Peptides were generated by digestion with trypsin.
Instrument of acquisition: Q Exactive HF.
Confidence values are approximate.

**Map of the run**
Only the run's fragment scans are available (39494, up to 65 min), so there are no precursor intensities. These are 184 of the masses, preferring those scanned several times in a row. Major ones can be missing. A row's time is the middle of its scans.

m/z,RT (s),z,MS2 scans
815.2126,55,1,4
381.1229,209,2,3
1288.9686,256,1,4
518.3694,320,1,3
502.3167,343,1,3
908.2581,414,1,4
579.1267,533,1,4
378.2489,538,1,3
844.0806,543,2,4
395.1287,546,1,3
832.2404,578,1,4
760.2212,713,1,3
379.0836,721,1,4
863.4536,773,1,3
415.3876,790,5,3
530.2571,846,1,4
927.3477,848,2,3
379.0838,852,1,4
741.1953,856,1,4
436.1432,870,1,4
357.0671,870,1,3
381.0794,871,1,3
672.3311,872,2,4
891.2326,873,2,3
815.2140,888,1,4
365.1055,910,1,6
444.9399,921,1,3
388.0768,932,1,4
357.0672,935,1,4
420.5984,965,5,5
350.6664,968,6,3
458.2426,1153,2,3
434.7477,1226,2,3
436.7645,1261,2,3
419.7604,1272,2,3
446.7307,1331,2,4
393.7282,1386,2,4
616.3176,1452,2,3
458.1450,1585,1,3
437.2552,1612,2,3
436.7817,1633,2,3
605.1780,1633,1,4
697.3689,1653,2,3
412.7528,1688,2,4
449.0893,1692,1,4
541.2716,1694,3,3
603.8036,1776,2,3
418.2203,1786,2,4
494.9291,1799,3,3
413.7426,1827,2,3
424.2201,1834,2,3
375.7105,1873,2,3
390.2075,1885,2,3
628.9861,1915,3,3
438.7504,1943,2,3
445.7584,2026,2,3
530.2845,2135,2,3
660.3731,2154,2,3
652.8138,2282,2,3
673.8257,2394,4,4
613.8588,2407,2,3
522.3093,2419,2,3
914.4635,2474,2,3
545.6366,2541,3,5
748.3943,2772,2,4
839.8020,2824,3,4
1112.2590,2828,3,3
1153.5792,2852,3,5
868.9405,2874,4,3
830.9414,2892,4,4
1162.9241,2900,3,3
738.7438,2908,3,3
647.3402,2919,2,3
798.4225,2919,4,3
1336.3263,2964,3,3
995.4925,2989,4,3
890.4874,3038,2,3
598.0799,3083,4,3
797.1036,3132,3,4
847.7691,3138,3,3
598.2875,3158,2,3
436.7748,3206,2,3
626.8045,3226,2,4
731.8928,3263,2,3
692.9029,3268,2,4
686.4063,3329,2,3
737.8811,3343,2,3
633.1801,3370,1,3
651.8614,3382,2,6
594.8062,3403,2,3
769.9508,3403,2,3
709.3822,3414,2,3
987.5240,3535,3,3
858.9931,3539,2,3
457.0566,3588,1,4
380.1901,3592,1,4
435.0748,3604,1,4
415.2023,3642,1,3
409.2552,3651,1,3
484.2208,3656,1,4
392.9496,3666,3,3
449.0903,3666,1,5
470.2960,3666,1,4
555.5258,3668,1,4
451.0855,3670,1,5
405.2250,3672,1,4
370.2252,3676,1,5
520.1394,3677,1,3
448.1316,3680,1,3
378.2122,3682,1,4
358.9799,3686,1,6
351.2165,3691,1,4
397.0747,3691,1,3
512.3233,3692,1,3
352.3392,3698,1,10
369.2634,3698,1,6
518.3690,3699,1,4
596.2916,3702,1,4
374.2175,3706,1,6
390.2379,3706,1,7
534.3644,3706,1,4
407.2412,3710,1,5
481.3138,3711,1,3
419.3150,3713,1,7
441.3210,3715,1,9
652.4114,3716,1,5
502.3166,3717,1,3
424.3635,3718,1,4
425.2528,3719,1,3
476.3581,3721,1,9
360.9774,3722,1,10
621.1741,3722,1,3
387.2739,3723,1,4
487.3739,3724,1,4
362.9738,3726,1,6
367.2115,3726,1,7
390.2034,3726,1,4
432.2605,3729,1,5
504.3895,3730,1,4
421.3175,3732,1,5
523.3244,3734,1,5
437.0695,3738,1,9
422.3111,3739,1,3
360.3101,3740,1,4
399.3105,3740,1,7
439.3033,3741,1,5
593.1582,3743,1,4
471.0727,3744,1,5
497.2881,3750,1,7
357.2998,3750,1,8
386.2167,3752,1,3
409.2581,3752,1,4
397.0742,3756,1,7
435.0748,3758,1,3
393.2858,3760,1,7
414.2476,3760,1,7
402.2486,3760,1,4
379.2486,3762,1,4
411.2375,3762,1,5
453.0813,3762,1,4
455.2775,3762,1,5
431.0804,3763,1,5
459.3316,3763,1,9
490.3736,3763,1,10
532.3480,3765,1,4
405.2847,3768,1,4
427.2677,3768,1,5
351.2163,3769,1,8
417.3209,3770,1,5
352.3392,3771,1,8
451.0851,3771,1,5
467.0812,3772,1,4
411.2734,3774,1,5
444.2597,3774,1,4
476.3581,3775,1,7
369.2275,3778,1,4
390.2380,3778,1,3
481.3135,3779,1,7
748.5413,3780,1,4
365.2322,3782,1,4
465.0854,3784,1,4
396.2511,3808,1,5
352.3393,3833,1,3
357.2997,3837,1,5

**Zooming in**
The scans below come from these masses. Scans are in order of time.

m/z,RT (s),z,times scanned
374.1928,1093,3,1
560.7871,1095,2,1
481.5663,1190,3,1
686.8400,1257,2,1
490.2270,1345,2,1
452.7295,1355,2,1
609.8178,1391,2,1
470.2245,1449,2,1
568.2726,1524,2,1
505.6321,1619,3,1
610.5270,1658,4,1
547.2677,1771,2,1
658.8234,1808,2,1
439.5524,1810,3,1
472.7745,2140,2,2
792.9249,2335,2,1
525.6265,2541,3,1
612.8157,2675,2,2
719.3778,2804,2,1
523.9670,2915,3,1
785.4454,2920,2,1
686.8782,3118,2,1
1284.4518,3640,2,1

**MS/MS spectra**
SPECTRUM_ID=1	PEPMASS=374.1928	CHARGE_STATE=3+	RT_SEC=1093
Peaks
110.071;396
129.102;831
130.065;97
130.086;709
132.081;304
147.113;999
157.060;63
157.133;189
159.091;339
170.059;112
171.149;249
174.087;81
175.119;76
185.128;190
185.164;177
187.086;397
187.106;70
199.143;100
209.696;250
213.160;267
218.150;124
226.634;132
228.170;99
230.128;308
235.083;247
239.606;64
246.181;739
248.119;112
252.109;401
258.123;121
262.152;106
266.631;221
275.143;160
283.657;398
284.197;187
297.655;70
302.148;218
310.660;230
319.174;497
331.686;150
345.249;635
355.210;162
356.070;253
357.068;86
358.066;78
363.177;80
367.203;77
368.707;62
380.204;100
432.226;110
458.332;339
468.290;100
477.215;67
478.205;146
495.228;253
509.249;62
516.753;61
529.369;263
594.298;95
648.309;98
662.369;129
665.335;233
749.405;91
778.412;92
Assignments: 110.07 Imm-H | 129.10 y1-H2O | 130.09 y1-NH3 | 147.11 y1 | 159.09 Imm-W | 218.15 y2 | 230.13 a2 | 258.12 b2 | 331.69 y6++ | 355.21 y3 | 432.23 y8++ | 468.29 y4 | 516.75 y9-NH3++ | 662.37 y6 | 749.41 y7
First choice: AWNSGHLHAK [99%]

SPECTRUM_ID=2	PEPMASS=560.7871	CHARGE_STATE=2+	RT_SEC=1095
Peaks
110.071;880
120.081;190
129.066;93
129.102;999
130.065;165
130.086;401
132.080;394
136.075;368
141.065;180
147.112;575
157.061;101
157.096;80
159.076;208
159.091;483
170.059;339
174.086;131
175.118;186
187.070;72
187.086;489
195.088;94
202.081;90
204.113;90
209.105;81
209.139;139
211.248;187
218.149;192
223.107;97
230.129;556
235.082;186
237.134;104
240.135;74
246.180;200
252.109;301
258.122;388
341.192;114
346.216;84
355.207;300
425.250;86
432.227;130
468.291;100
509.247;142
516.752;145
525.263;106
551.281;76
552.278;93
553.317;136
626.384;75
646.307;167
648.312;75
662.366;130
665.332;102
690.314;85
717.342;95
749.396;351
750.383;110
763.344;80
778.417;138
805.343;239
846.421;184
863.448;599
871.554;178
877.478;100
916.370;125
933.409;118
The same neutral mass as scan 1, at another charge and at about the same time. The peaks in common include scan 1's b2, y1, y2, y3, y4, y6, y7 and y8++.
Assignments: 110.07 Imm-H | 129.10 y1-H2O | 130.09 y1-NH3 | 147.11 y1 | 159.09 Imm-W | 174.09 internal-NS-CO | 195.09 internal-GH | 202.08 internal-NS | 209.11 internal-HA | 218.15 y2 | 230.13 a2 | 258.12 b2 | 355.21 y3 | 432.23 y8++ | 468.29 y4 | 516.75 y9-NH3++ | 525.26 y9++ | 662.37 y6 | 749.40 y7 | 846.42 y8-NH3 | 863.45 y8
First choice: AWNSGHLHAK [99%]

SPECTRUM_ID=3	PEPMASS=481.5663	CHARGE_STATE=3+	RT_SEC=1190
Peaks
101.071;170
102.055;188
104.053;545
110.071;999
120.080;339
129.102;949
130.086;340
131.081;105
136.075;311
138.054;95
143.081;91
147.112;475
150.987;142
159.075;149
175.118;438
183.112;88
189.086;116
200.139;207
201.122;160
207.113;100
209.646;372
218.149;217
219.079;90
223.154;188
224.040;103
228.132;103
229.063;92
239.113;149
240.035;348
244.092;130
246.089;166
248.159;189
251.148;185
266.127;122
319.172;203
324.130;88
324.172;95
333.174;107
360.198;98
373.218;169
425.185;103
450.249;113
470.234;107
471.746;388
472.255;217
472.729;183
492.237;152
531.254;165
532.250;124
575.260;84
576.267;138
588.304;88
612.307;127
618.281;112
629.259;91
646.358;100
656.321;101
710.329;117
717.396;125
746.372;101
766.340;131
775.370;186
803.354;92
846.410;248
Assignments: 104.05 Imm-M | 110.07 Imm-H | 129.10 y1-H2O | 130.09 y1-NH3 | 136.08 Imm-Y | 147.11 y1 | 200.14 y2-H2O | 201.12 y2-NH3 | 218.15 y2 | 229.06 b2-NH3 | 246.09 b2 | 324.13 internal-AHD | 333.17 y3 | 470.23 y4 | 492.24 y9++ | 612.31 y6 | 656.32 y12++ | 775.37 y7 | 846.41 y8
First choice: MNITHAYAAHDAK [99%]

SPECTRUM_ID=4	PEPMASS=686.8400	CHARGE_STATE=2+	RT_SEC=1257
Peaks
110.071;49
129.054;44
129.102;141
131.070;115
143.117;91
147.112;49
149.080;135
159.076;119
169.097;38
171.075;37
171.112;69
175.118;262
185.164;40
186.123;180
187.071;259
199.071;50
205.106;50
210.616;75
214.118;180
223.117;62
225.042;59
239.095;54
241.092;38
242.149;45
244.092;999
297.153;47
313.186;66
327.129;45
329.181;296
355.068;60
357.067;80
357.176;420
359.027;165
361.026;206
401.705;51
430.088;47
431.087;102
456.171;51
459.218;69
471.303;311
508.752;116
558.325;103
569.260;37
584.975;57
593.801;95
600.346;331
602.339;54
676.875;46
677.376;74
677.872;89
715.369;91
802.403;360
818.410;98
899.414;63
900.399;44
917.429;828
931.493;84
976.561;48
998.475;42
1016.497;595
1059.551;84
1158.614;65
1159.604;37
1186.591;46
Assignments: 143.12 internal-GL-CO | 159.08 a2 | 169.10 internal-PA | 171.11 internal-GL | 175.12 y1 | 187.07 b2 | 242.15 internal-AGL | 244.09 b3 | 329.18 a4 | 357.18 b4 | 401.71 y7++ | 459.22 y8++ | 471.30 y4 | 508.75 y9++ | 593.80 y11++ | 600.35 y5 | 715.37 y6 | 802.40 y7 | 899.41 y8-H2O | 900.40 y8-NH3 | 917.43 y8 | 1016.50 y9
First choice: DAGLVDSDEPAKR [99%]

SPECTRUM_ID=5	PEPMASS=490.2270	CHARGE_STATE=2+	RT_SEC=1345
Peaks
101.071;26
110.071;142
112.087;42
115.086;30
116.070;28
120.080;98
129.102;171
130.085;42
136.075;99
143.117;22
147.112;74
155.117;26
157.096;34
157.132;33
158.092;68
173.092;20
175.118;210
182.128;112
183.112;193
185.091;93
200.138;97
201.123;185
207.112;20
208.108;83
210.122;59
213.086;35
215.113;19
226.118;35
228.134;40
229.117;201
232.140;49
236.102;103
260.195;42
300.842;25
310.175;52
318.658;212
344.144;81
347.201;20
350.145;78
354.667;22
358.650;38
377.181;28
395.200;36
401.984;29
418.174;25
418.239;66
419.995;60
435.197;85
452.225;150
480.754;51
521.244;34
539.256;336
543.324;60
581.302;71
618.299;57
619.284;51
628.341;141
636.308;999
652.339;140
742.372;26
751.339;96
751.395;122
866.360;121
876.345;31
Assignments: 112.09 Imm-R-NH3 | 136.08 Imm-Y | 157.10 internal-PS-CO | 158.09 y1-NH3 | 175.12 y1 | 185.09 internal-PS | 201.12 a2 | 213.09 internal-DP | 215.11 y2-NH3 | 229.12 b2 | 232.14 y2 | 318.66 y6++ | 344.14 b3 | 395.20 y3 | 435.20 y4-NH3 | 452.23 y4 | 521.24 y5-H2O | 539.26 y5 | 618.30 y6-H2O | 619.28 y6-NH3 | 636.31 y6 | 751.34 y7 | 866.36 y8
First choice: LDDPSGYGR [99%]

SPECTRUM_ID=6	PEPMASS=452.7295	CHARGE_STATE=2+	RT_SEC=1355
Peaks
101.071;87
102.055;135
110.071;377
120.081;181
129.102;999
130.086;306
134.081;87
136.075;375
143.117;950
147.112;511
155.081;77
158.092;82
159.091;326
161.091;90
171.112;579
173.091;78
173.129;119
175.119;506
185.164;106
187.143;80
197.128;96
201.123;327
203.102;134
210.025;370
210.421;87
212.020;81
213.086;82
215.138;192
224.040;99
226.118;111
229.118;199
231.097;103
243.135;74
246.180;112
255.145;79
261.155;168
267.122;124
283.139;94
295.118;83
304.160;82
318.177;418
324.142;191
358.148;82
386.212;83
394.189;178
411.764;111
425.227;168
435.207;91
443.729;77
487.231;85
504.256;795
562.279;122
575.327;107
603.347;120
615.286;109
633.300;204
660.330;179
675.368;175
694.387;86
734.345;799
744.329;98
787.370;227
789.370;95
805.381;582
Assignments: 102.06 Imm-E | 129.10 y1-H2O | 130.09 y1-NH3 | 143.12 a2 | 147.11 y1 | 155.08 internal-AT-H2O | 159.09 Imm-W | 171.11 b2 | 173.09 internal-AT | 203.10 internal-TE-CO | 213.09 internal-TE-H2O | 231.10 internal-TE | 261.16 y2 | 318.18 y3 | 358.15 internal-WGN | 394.19 y7-H2O++ | 487.23 y4-NH3 | 504.26 y4 | 615.29 y5-H2O | 633.30 y5 | 734.35 y6 | 787.37 y7-H2O | 805.38 y7
First choice: VATEWGNK [99%]

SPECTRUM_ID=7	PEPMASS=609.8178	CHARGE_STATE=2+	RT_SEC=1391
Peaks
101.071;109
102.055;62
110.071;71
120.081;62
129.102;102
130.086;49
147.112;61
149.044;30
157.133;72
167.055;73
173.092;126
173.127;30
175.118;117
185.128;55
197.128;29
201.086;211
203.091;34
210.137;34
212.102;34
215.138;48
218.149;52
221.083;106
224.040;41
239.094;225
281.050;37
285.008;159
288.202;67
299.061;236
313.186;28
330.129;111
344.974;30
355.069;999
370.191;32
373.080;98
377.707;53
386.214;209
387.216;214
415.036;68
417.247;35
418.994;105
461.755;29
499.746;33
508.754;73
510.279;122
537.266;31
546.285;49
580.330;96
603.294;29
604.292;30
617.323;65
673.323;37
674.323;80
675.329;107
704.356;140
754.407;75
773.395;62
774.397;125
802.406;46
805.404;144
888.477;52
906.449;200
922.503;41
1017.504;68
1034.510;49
Assignments: 101.07 Imm-Q | 102.06 Imm-E | 157.13 a2 | 175.12 y1 | 185.13 b2 | 288.20 y2 | 313.19 b3 | 417.25 y3 | 508.75 y9-H2O++ | 546.29 y4 | 617.32 y5 | 704.36 y6 | 805.40 y7 | 906.45 y8 | 1034.51 y9
First choice: LAQTTSAEELR [99%]

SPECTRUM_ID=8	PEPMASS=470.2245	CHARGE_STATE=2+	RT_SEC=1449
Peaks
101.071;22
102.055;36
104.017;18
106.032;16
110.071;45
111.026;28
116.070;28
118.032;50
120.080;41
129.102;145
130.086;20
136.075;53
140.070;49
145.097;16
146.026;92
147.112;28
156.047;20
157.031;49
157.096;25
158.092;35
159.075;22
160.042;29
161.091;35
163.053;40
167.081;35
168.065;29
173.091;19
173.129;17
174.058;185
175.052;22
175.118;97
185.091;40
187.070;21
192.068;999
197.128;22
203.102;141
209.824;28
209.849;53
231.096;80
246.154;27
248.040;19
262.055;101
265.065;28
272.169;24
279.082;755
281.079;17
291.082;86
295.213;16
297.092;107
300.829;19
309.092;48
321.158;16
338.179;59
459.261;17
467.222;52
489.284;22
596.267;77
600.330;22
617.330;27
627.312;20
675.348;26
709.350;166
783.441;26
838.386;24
Assignments: 102.06 Imm-E | 136.08 Imm-Y | 158.09 y1-NH3 | 175.12 y1 | 203.10 a2 | 231.10 b2 | 321.16 y2-NH3 | 338.18 y2 | 467.22 y3 | 596.27 y4 | 709.35 y5 | 838.39 y6
First choice: TELEEYR [99%]

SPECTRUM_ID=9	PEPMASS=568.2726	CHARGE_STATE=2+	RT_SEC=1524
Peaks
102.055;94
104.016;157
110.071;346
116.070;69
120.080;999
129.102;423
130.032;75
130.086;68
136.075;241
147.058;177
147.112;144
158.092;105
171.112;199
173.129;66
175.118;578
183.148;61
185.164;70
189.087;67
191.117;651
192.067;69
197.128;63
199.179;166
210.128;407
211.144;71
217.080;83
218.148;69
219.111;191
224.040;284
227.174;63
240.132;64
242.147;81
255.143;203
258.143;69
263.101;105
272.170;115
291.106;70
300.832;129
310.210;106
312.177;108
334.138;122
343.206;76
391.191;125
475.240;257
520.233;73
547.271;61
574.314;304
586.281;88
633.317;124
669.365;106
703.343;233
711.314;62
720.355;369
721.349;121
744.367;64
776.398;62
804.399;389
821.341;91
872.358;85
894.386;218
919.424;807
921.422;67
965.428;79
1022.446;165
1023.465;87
Assignments: 102.06 Imm-E | 158.09 y1-NH3 | 171.11 b2 | 175.12 y1 | 242.15 b3 | 391.19 y3 | 520.23 y4 | 633.32 y5 | 720.36 y6 | 894.39 y7 | 965.43 y8 | 1022.45 y9
First choice: LGAC[+71.0371]SLESER [90%]

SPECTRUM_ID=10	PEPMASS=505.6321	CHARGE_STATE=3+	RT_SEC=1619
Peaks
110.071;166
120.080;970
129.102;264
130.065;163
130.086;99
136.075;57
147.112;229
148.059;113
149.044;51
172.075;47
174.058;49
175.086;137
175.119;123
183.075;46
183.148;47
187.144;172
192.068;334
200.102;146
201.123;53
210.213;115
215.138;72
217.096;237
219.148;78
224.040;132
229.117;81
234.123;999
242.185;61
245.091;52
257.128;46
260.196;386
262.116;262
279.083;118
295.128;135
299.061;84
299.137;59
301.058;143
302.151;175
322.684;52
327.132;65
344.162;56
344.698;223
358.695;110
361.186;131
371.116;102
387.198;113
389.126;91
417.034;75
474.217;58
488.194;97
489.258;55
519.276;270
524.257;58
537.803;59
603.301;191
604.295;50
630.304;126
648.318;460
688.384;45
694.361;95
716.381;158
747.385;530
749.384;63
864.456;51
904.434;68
Assignments: 110.07 Imm-H | 175.12 y1 | 183.08 b2-NH3 | 200.10 b2 | 387.20 y3 | 524.26 y4 | 537.80 y10++ | 694.36 y6 | 864.46 y8
First choice: AQIKPLAVGIHPDR [90%]
Looks chimeric with: NFVEGSDIK (2+), giving 147.11 y1 | 260.20 y2 | 262.12 b2 | 361.19 b3 | 519.28 y5 | 648.32 y6 | 747.39 y7

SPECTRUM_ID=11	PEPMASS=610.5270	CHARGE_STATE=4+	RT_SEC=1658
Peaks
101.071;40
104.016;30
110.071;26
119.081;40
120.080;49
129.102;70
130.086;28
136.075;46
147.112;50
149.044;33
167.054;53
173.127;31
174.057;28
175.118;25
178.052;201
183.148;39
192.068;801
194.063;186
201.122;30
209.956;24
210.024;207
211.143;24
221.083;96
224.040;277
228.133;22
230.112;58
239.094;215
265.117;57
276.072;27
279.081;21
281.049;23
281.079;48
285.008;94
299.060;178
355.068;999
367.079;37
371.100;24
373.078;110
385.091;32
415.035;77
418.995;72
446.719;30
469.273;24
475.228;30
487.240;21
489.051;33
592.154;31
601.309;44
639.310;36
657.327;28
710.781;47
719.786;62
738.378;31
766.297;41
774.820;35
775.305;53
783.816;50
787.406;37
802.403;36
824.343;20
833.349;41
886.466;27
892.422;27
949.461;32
Assignments: no ion series assigned
First choice: no confident match

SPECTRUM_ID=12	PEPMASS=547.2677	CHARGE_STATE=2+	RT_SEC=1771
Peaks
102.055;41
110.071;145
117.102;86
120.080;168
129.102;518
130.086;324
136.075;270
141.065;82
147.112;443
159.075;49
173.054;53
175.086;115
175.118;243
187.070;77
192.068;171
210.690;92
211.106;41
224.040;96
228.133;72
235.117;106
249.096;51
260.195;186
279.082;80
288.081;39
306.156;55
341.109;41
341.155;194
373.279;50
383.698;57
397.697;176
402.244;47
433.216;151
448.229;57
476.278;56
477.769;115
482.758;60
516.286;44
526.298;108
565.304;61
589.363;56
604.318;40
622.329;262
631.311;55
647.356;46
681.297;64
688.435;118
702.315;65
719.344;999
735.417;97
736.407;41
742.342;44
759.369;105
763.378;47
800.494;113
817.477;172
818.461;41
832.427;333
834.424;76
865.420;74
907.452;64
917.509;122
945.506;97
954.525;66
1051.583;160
Assignments: 136.08 Imm-Y | 159.08 a2 | 175.12 y1 | 187.07 b2 | 341.11 b4-H2O | 402.24 y3 | 565.30 y4 | 622.33 y5 | 735.42 y6 | 832.43 y7-H2O | 907.45 y8
First choice: ADGDLGYINR [99%]
Looks chimeric with: VQAEYPHEVITTVR (3+), giving 228.13 b2 | 476.28 y4 | 589.36 y5 | 688.44 y6 | 817.48 y7 | 954.53 y8 | 1051.58 y9

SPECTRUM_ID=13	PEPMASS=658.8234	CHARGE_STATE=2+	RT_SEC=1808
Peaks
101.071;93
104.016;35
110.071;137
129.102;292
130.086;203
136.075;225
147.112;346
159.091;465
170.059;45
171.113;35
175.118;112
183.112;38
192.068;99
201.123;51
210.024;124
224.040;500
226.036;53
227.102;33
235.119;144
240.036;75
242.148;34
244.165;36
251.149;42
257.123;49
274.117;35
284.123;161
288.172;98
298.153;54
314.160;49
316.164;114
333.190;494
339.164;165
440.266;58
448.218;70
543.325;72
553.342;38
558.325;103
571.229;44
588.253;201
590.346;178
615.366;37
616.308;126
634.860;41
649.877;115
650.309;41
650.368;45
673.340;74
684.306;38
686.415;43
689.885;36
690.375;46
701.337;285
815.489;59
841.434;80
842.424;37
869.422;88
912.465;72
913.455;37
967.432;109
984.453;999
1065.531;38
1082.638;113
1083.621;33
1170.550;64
Assignments: 129.10 y1-H2O | 130.09 y1-NH3 | 147.11 y1 | 159.09 Imm-W | 284.12 internal-PAD | 316.16 y2-NH3 | 333.19 y2 | 448.22 y3 | 571.23 b5-NH3 | 588.25 b5 | 616.31 y5 | 650.31 p-NH3++ | 673.34 a6 | 684.31 b6-NH3 | 701.34 b6 | 841.43 a8 | 869.42 b8 | 967.43 b9-NH3 | 984.45 b9
First choice: RMNGELPADWK [99%]

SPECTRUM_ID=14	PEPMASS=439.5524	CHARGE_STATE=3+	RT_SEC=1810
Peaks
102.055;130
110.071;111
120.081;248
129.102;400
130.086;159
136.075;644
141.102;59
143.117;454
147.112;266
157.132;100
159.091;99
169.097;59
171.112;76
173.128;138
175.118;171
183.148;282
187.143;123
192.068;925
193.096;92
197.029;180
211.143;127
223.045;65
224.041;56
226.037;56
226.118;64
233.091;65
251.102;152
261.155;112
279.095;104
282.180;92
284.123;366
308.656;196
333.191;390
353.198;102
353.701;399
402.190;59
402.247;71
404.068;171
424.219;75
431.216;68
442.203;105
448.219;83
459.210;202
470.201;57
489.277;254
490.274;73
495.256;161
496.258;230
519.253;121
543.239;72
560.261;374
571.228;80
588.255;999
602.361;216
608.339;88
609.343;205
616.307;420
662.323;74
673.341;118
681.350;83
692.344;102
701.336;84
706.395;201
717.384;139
The same neutral mass as scan 13, at another charge and at about the same time. Recurring here: scan 13's b5, b6, y1, y2, y3 and y5.
Assignments: 102.06 Imm-E | 129.10 y1-H2O | 130.09 y1-NH3 | 147.11 y1 | 159.09 Imm-W | 282.18 internal-LPA | 284.12 internal-PAD | 308.66 y5++ | 333.19 y2 | 402.19 b3 | 431.22 a4 | 448.22 y3 | 459.21 b4 | 470.20 internal-PADW | 519.25 y4 | 560.26 a5 | 571.23 b5-NH3 | 588.26 b5 | 616.31 y5 | 673.34 a6 | 701.34 b6
First choice: RMNGELPADWK [99%]

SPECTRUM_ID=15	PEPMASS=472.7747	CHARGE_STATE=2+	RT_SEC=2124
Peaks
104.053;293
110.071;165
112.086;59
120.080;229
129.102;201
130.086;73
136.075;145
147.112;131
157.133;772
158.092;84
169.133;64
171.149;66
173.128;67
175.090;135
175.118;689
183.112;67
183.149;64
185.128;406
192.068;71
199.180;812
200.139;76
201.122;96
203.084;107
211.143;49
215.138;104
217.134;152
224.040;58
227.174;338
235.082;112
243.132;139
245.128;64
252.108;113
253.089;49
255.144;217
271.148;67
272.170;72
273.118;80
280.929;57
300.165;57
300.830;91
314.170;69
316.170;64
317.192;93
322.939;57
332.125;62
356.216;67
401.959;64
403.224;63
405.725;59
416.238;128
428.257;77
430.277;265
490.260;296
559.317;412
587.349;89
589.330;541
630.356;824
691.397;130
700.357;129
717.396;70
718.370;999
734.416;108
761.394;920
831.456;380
Assignments: 112.09 Imm-R-NH3 | 158.09 y1-NH3 | 175.12 y1 | 199.18 a2 | 227.17 b2 | 273.12 y2-NH3 | 356.22 b3 | 490.26 y4 | 589.33 y5 | 700.36 y6-H2O | 718.37 y6 | 831.46 y7
First choice: ILEVSLDR [99%]

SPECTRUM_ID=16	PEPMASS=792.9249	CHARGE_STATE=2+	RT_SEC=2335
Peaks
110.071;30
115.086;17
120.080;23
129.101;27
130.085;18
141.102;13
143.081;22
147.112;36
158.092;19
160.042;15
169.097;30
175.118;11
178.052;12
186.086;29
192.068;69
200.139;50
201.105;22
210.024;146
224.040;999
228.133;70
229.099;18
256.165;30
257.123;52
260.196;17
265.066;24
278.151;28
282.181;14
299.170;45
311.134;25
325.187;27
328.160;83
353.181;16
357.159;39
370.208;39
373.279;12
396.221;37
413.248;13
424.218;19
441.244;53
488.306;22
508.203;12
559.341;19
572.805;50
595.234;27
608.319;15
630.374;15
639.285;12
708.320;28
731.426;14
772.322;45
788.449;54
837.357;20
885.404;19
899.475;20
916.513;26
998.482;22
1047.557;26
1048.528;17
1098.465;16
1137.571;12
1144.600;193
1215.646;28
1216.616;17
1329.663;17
Assignments: 115.09 a2 | 129.10 y1-H2O | 130.09 y1-NH3 | 143.08 b2 | 147.11 y1 | 256.17 b3 | 260.20 y2 | 299.17 internal-AIN | 353.18 b4-NH3 | 357.16 internal-PMQ | 370.21 b4 | 373.28 y3 | 396.22 internal-INAP | 413.25 a5 | 424.22 b5-NH3 | 441.24 b5 | 488.31 y4 | 559.34 y5 | 572.81 y11++ | 608.32 y12++ | 630.37 y6 | 731.43 y7 | 788.45 y8 | 899.48 y9-NH3 | 916.51 y9 | 1047.56 y10 | 1144.60 y11 | 1215.65 y12 | 1329.66 y13
First choice: AAINAPMQGTAADIIK [99%]
Looks chimeric with: NLNM[Oxidation]NFELSDDMK (2+), giving 228.13 b2 | 278.15 y2 | 508.20 y4 | 595.23 y5 | 708.32 y6 | 837.36 y7

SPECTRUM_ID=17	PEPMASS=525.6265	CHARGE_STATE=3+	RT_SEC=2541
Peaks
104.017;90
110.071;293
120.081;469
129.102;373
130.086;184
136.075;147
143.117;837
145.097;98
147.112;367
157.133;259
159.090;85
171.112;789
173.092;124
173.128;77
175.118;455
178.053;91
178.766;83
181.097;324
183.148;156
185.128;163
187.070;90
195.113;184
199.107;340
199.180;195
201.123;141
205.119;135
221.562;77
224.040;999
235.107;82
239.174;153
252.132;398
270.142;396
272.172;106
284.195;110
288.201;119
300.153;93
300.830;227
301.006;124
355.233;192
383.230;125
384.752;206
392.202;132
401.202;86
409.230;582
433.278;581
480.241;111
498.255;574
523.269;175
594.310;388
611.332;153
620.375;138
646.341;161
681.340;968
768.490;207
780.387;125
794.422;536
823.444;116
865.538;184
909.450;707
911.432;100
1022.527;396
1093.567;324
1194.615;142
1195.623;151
Assignments: 110.07 Imm-H | 143.12 a2 | 145.10 internal-TA-CO | 157.13 internal-AL-CO | 171.11 b2 | 173.09 internal-TA | 173.13 internal-IS-CO | 175.12 y1 | 181.10 internal-PT-H2O | 185.13 internal-AL | 199.11 internal-PT | 201.12 internal-IS | 205.12 y3++ | 252.13 internal-PTA-H2O | 270.14 internal-PTA | 284.20 b3 | 300.15 internal-ALD | 383.23 internal-LPTA | 392.20 y3-NH3 | 401.20 internal-TALD | 409.23 y3 | 498.26 internal-PTALD | 523.27 y4 | 594.31 y5 | 646.34 y12++ | 681.34 y6 | 794.42 y7 | 909.45 y8 | 1022.53 y9 | 1093.57 y10 | 1194.62 y11 | 1195.62 y11 13C
First choice: GLLPTALDISANPHR [99%]

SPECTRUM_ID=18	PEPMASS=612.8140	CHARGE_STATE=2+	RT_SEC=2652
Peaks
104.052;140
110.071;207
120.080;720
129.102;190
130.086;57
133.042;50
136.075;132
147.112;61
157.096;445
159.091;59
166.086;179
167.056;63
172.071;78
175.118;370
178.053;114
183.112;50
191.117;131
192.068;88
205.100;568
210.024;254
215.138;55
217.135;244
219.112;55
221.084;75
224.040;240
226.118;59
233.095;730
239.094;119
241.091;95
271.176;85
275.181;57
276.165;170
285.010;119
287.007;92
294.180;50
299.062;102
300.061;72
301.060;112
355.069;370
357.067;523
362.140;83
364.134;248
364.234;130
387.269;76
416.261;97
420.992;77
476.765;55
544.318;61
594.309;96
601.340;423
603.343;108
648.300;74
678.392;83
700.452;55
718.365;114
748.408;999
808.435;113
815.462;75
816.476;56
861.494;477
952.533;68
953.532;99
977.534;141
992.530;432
Assignments: 104.05 Imm-M | 120.08 Imm-F | 175.12 y1 | 205.10 a2 | 233.10 b2 | 271.18 y2-NH3 | 364.13 b3 | 416.26 y4 | 544.32 y5 | 601.34 y6 | 748.41 y7 | 861.49 y8 | 992.53 y9
First choice: TMMIFGQGAIR [99%]

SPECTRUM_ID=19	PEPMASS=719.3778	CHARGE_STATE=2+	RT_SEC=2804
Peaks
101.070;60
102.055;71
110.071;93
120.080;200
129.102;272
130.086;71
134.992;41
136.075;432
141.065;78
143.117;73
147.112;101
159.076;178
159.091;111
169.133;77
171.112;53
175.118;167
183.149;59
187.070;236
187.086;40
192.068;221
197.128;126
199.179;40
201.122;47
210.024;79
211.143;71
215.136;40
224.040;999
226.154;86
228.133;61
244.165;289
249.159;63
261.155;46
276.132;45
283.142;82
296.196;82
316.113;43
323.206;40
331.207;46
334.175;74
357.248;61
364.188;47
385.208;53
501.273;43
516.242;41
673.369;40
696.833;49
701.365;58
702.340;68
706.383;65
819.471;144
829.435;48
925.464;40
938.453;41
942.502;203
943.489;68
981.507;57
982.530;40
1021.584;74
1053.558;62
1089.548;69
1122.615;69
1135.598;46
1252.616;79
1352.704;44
Assignments: 102.06 Imm-E | 129.10 y1-H2O | 130.09 y1-NH3 | 136.08 Imm-Y | 147.11 y1 | 159.08 a2 | 187.07 b2 | 226.15 y2-H2O | 244.17 y2 | 316.11 b3 | 357.25 y3 | 364.19 internal-LSY | 1021.58 y9
First choice: GEETSTLSYLLPK [99%]

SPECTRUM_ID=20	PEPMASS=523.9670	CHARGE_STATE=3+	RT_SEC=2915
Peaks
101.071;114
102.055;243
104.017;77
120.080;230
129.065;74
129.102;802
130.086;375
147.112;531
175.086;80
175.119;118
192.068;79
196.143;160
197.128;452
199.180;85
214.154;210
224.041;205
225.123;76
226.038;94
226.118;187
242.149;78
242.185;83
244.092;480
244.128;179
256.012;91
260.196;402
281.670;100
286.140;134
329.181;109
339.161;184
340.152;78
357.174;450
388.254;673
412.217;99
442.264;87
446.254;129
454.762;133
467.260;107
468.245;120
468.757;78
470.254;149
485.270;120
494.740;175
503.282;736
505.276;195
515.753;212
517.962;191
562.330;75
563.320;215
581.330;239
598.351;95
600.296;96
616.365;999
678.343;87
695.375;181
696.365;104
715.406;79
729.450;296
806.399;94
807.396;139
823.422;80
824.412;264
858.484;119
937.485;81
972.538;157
Assignments: 101.07 a1 | 102.06 Imm-E | 129.07 internal-GA | 129.10 y1-H2O | 130.09 y1-NH3 | 147.11 y1 | 214.15 a2 | 225.12 b2-NH3 | 242.15 b2 | 242.19 y2-H2O | 244.09 internal-NE | 244.13 internal-DK | 260.20 y2 | 286.14 internal-LDG | 329.18 a3 | 339.16 b3-H2O | 340.15 b3-NH3 | 357.17 b3 | 388.25 y4 | 412.22 b7-H2O++ | 467.26 b4-H2O | 468.25 b4-NH3 | 468.76 b8-H2O++ | 485.27 b4 | 503.28 y5 | 517.96 p-H2O+++ | 581.33 b5-NH3 | 598.35 b5 | 616.37 y6 | 695.38 b6-NH3 | 729.45 y7 | 823.42 b7-H2O | 824.41 b7-NH3 | 858.48 y8 | 937.49 b8-NH3 | 972.54 y9
First choice: QLDKLNELLDGALK [99%]

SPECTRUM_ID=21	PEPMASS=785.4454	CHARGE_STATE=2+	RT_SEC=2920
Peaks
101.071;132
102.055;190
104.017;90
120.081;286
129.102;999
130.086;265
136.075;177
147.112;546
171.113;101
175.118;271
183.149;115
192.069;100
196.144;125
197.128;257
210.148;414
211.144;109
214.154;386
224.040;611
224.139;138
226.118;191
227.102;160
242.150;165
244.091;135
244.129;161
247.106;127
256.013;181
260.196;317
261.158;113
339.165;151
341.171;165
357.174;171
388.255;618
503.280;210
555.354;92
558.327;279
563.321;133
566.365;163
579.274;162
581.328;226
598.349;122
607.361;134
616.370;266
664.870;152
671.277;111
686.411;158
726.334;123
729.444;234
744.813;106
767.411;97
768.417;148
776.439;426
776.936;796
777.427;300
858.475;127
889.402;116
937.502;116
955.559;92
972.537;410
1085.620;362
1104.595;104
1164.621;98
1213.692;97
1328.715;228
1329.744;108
Same neutral mass as scan 20, in a different charge state and at about the same time. Shared peaks include scan 20's b5, y1, y2, y4, y5, y6, y7 and y9.
Assignments: 101.07 a1 | 102.06 Imm-E | 129.10 y1-H2O | 130.09 y1-NH3 | 147.11 y1 | 214.15 a2 | 224.14 b2-H2O | 242.15 b2 | 244.09 internal-NE | 244.13 internal-DK | 260.20 y2 | 339.17 b3-H2O | 357.17 b3 | 388.26 y4 | 503.28 y5 | 581.33 b5-NH3 | 598.35 b5 | 607.36 y11++ | 616.37 y6 | 664.87 y12++ | 729.44 y7 | 776.44 p-H2O++ | 776.94 p-NH3++ | 937.50 b8-NH3 | 972.54 y9 | 1085.62 y10 | 1164.62 b10-H2O | 1213.69 y11
First choice: QLDKLNELLDGALK [99%]

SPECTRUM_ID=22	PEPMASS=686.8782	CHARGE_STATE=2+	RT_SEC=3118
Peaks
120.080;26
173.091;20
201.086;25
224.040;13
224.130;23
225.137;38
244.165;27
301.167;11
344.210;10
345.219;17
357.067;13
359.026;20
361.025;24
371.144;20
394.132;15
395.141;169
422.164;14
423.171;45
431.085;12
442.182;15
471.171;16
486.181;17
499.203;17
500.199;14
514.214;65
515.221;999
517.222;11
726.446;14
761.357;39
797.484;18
Assignments: 120.08 Imm-F | 173.09 a2 | 201.09 b2 | 244.17 y2 | 726.45 y7 | 797.48 y8
First choice: AEFDLAALNALPK [90%]

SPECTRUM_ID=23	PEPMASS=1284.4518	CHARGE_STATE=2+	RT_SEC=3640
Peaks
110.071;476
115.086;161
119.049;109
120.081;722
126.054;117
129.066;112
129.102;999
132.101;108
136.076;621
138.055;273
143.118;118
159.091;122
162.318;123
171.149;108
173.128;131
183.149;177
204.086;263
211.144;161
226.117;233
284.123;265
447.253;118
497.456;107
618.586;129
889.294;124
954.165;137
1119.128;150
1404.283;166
Assignments: no ion series assigned
First choice: no confident match

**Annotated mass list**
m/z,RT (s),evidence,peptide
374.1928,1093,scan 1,AWNSGHLHAK
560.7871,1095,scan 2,AWNSGHLHAK
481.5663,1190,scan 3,MNITHAYAAHDAK
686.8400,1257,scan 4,DAGLVDSDEPAKR
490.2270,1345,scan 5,LDDPSGYGR
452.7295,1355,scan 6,VATEWGNK
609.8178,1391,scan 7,LAQTTSAEELR
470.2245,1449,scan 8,TELEEYR
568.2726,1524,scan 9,LGAC[+71.0371]SLESER
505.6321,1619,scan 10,AQIKPLAVGIHPDR
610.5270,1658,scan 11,unassigned
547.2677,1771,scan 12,ADGDLGYINR
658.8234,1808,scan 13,RMNGELPADWK
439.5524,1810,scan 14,RMNGELPADWK
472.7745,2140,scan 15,ILEVSLDR
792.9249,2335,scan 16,AAINAPMQGTAADIIK
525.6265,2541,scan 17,GLLPTALDISANPHR
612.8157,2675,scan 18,TMMIFGQGAIR
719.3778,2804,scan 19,GEETSTLSYLLPK
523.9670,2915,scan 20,QLDKLNELLDGALK
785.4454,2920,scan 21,QLDKLNELLDGALK
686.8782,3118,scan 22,AEFDLAALNALPK
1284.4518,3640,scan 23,unassigned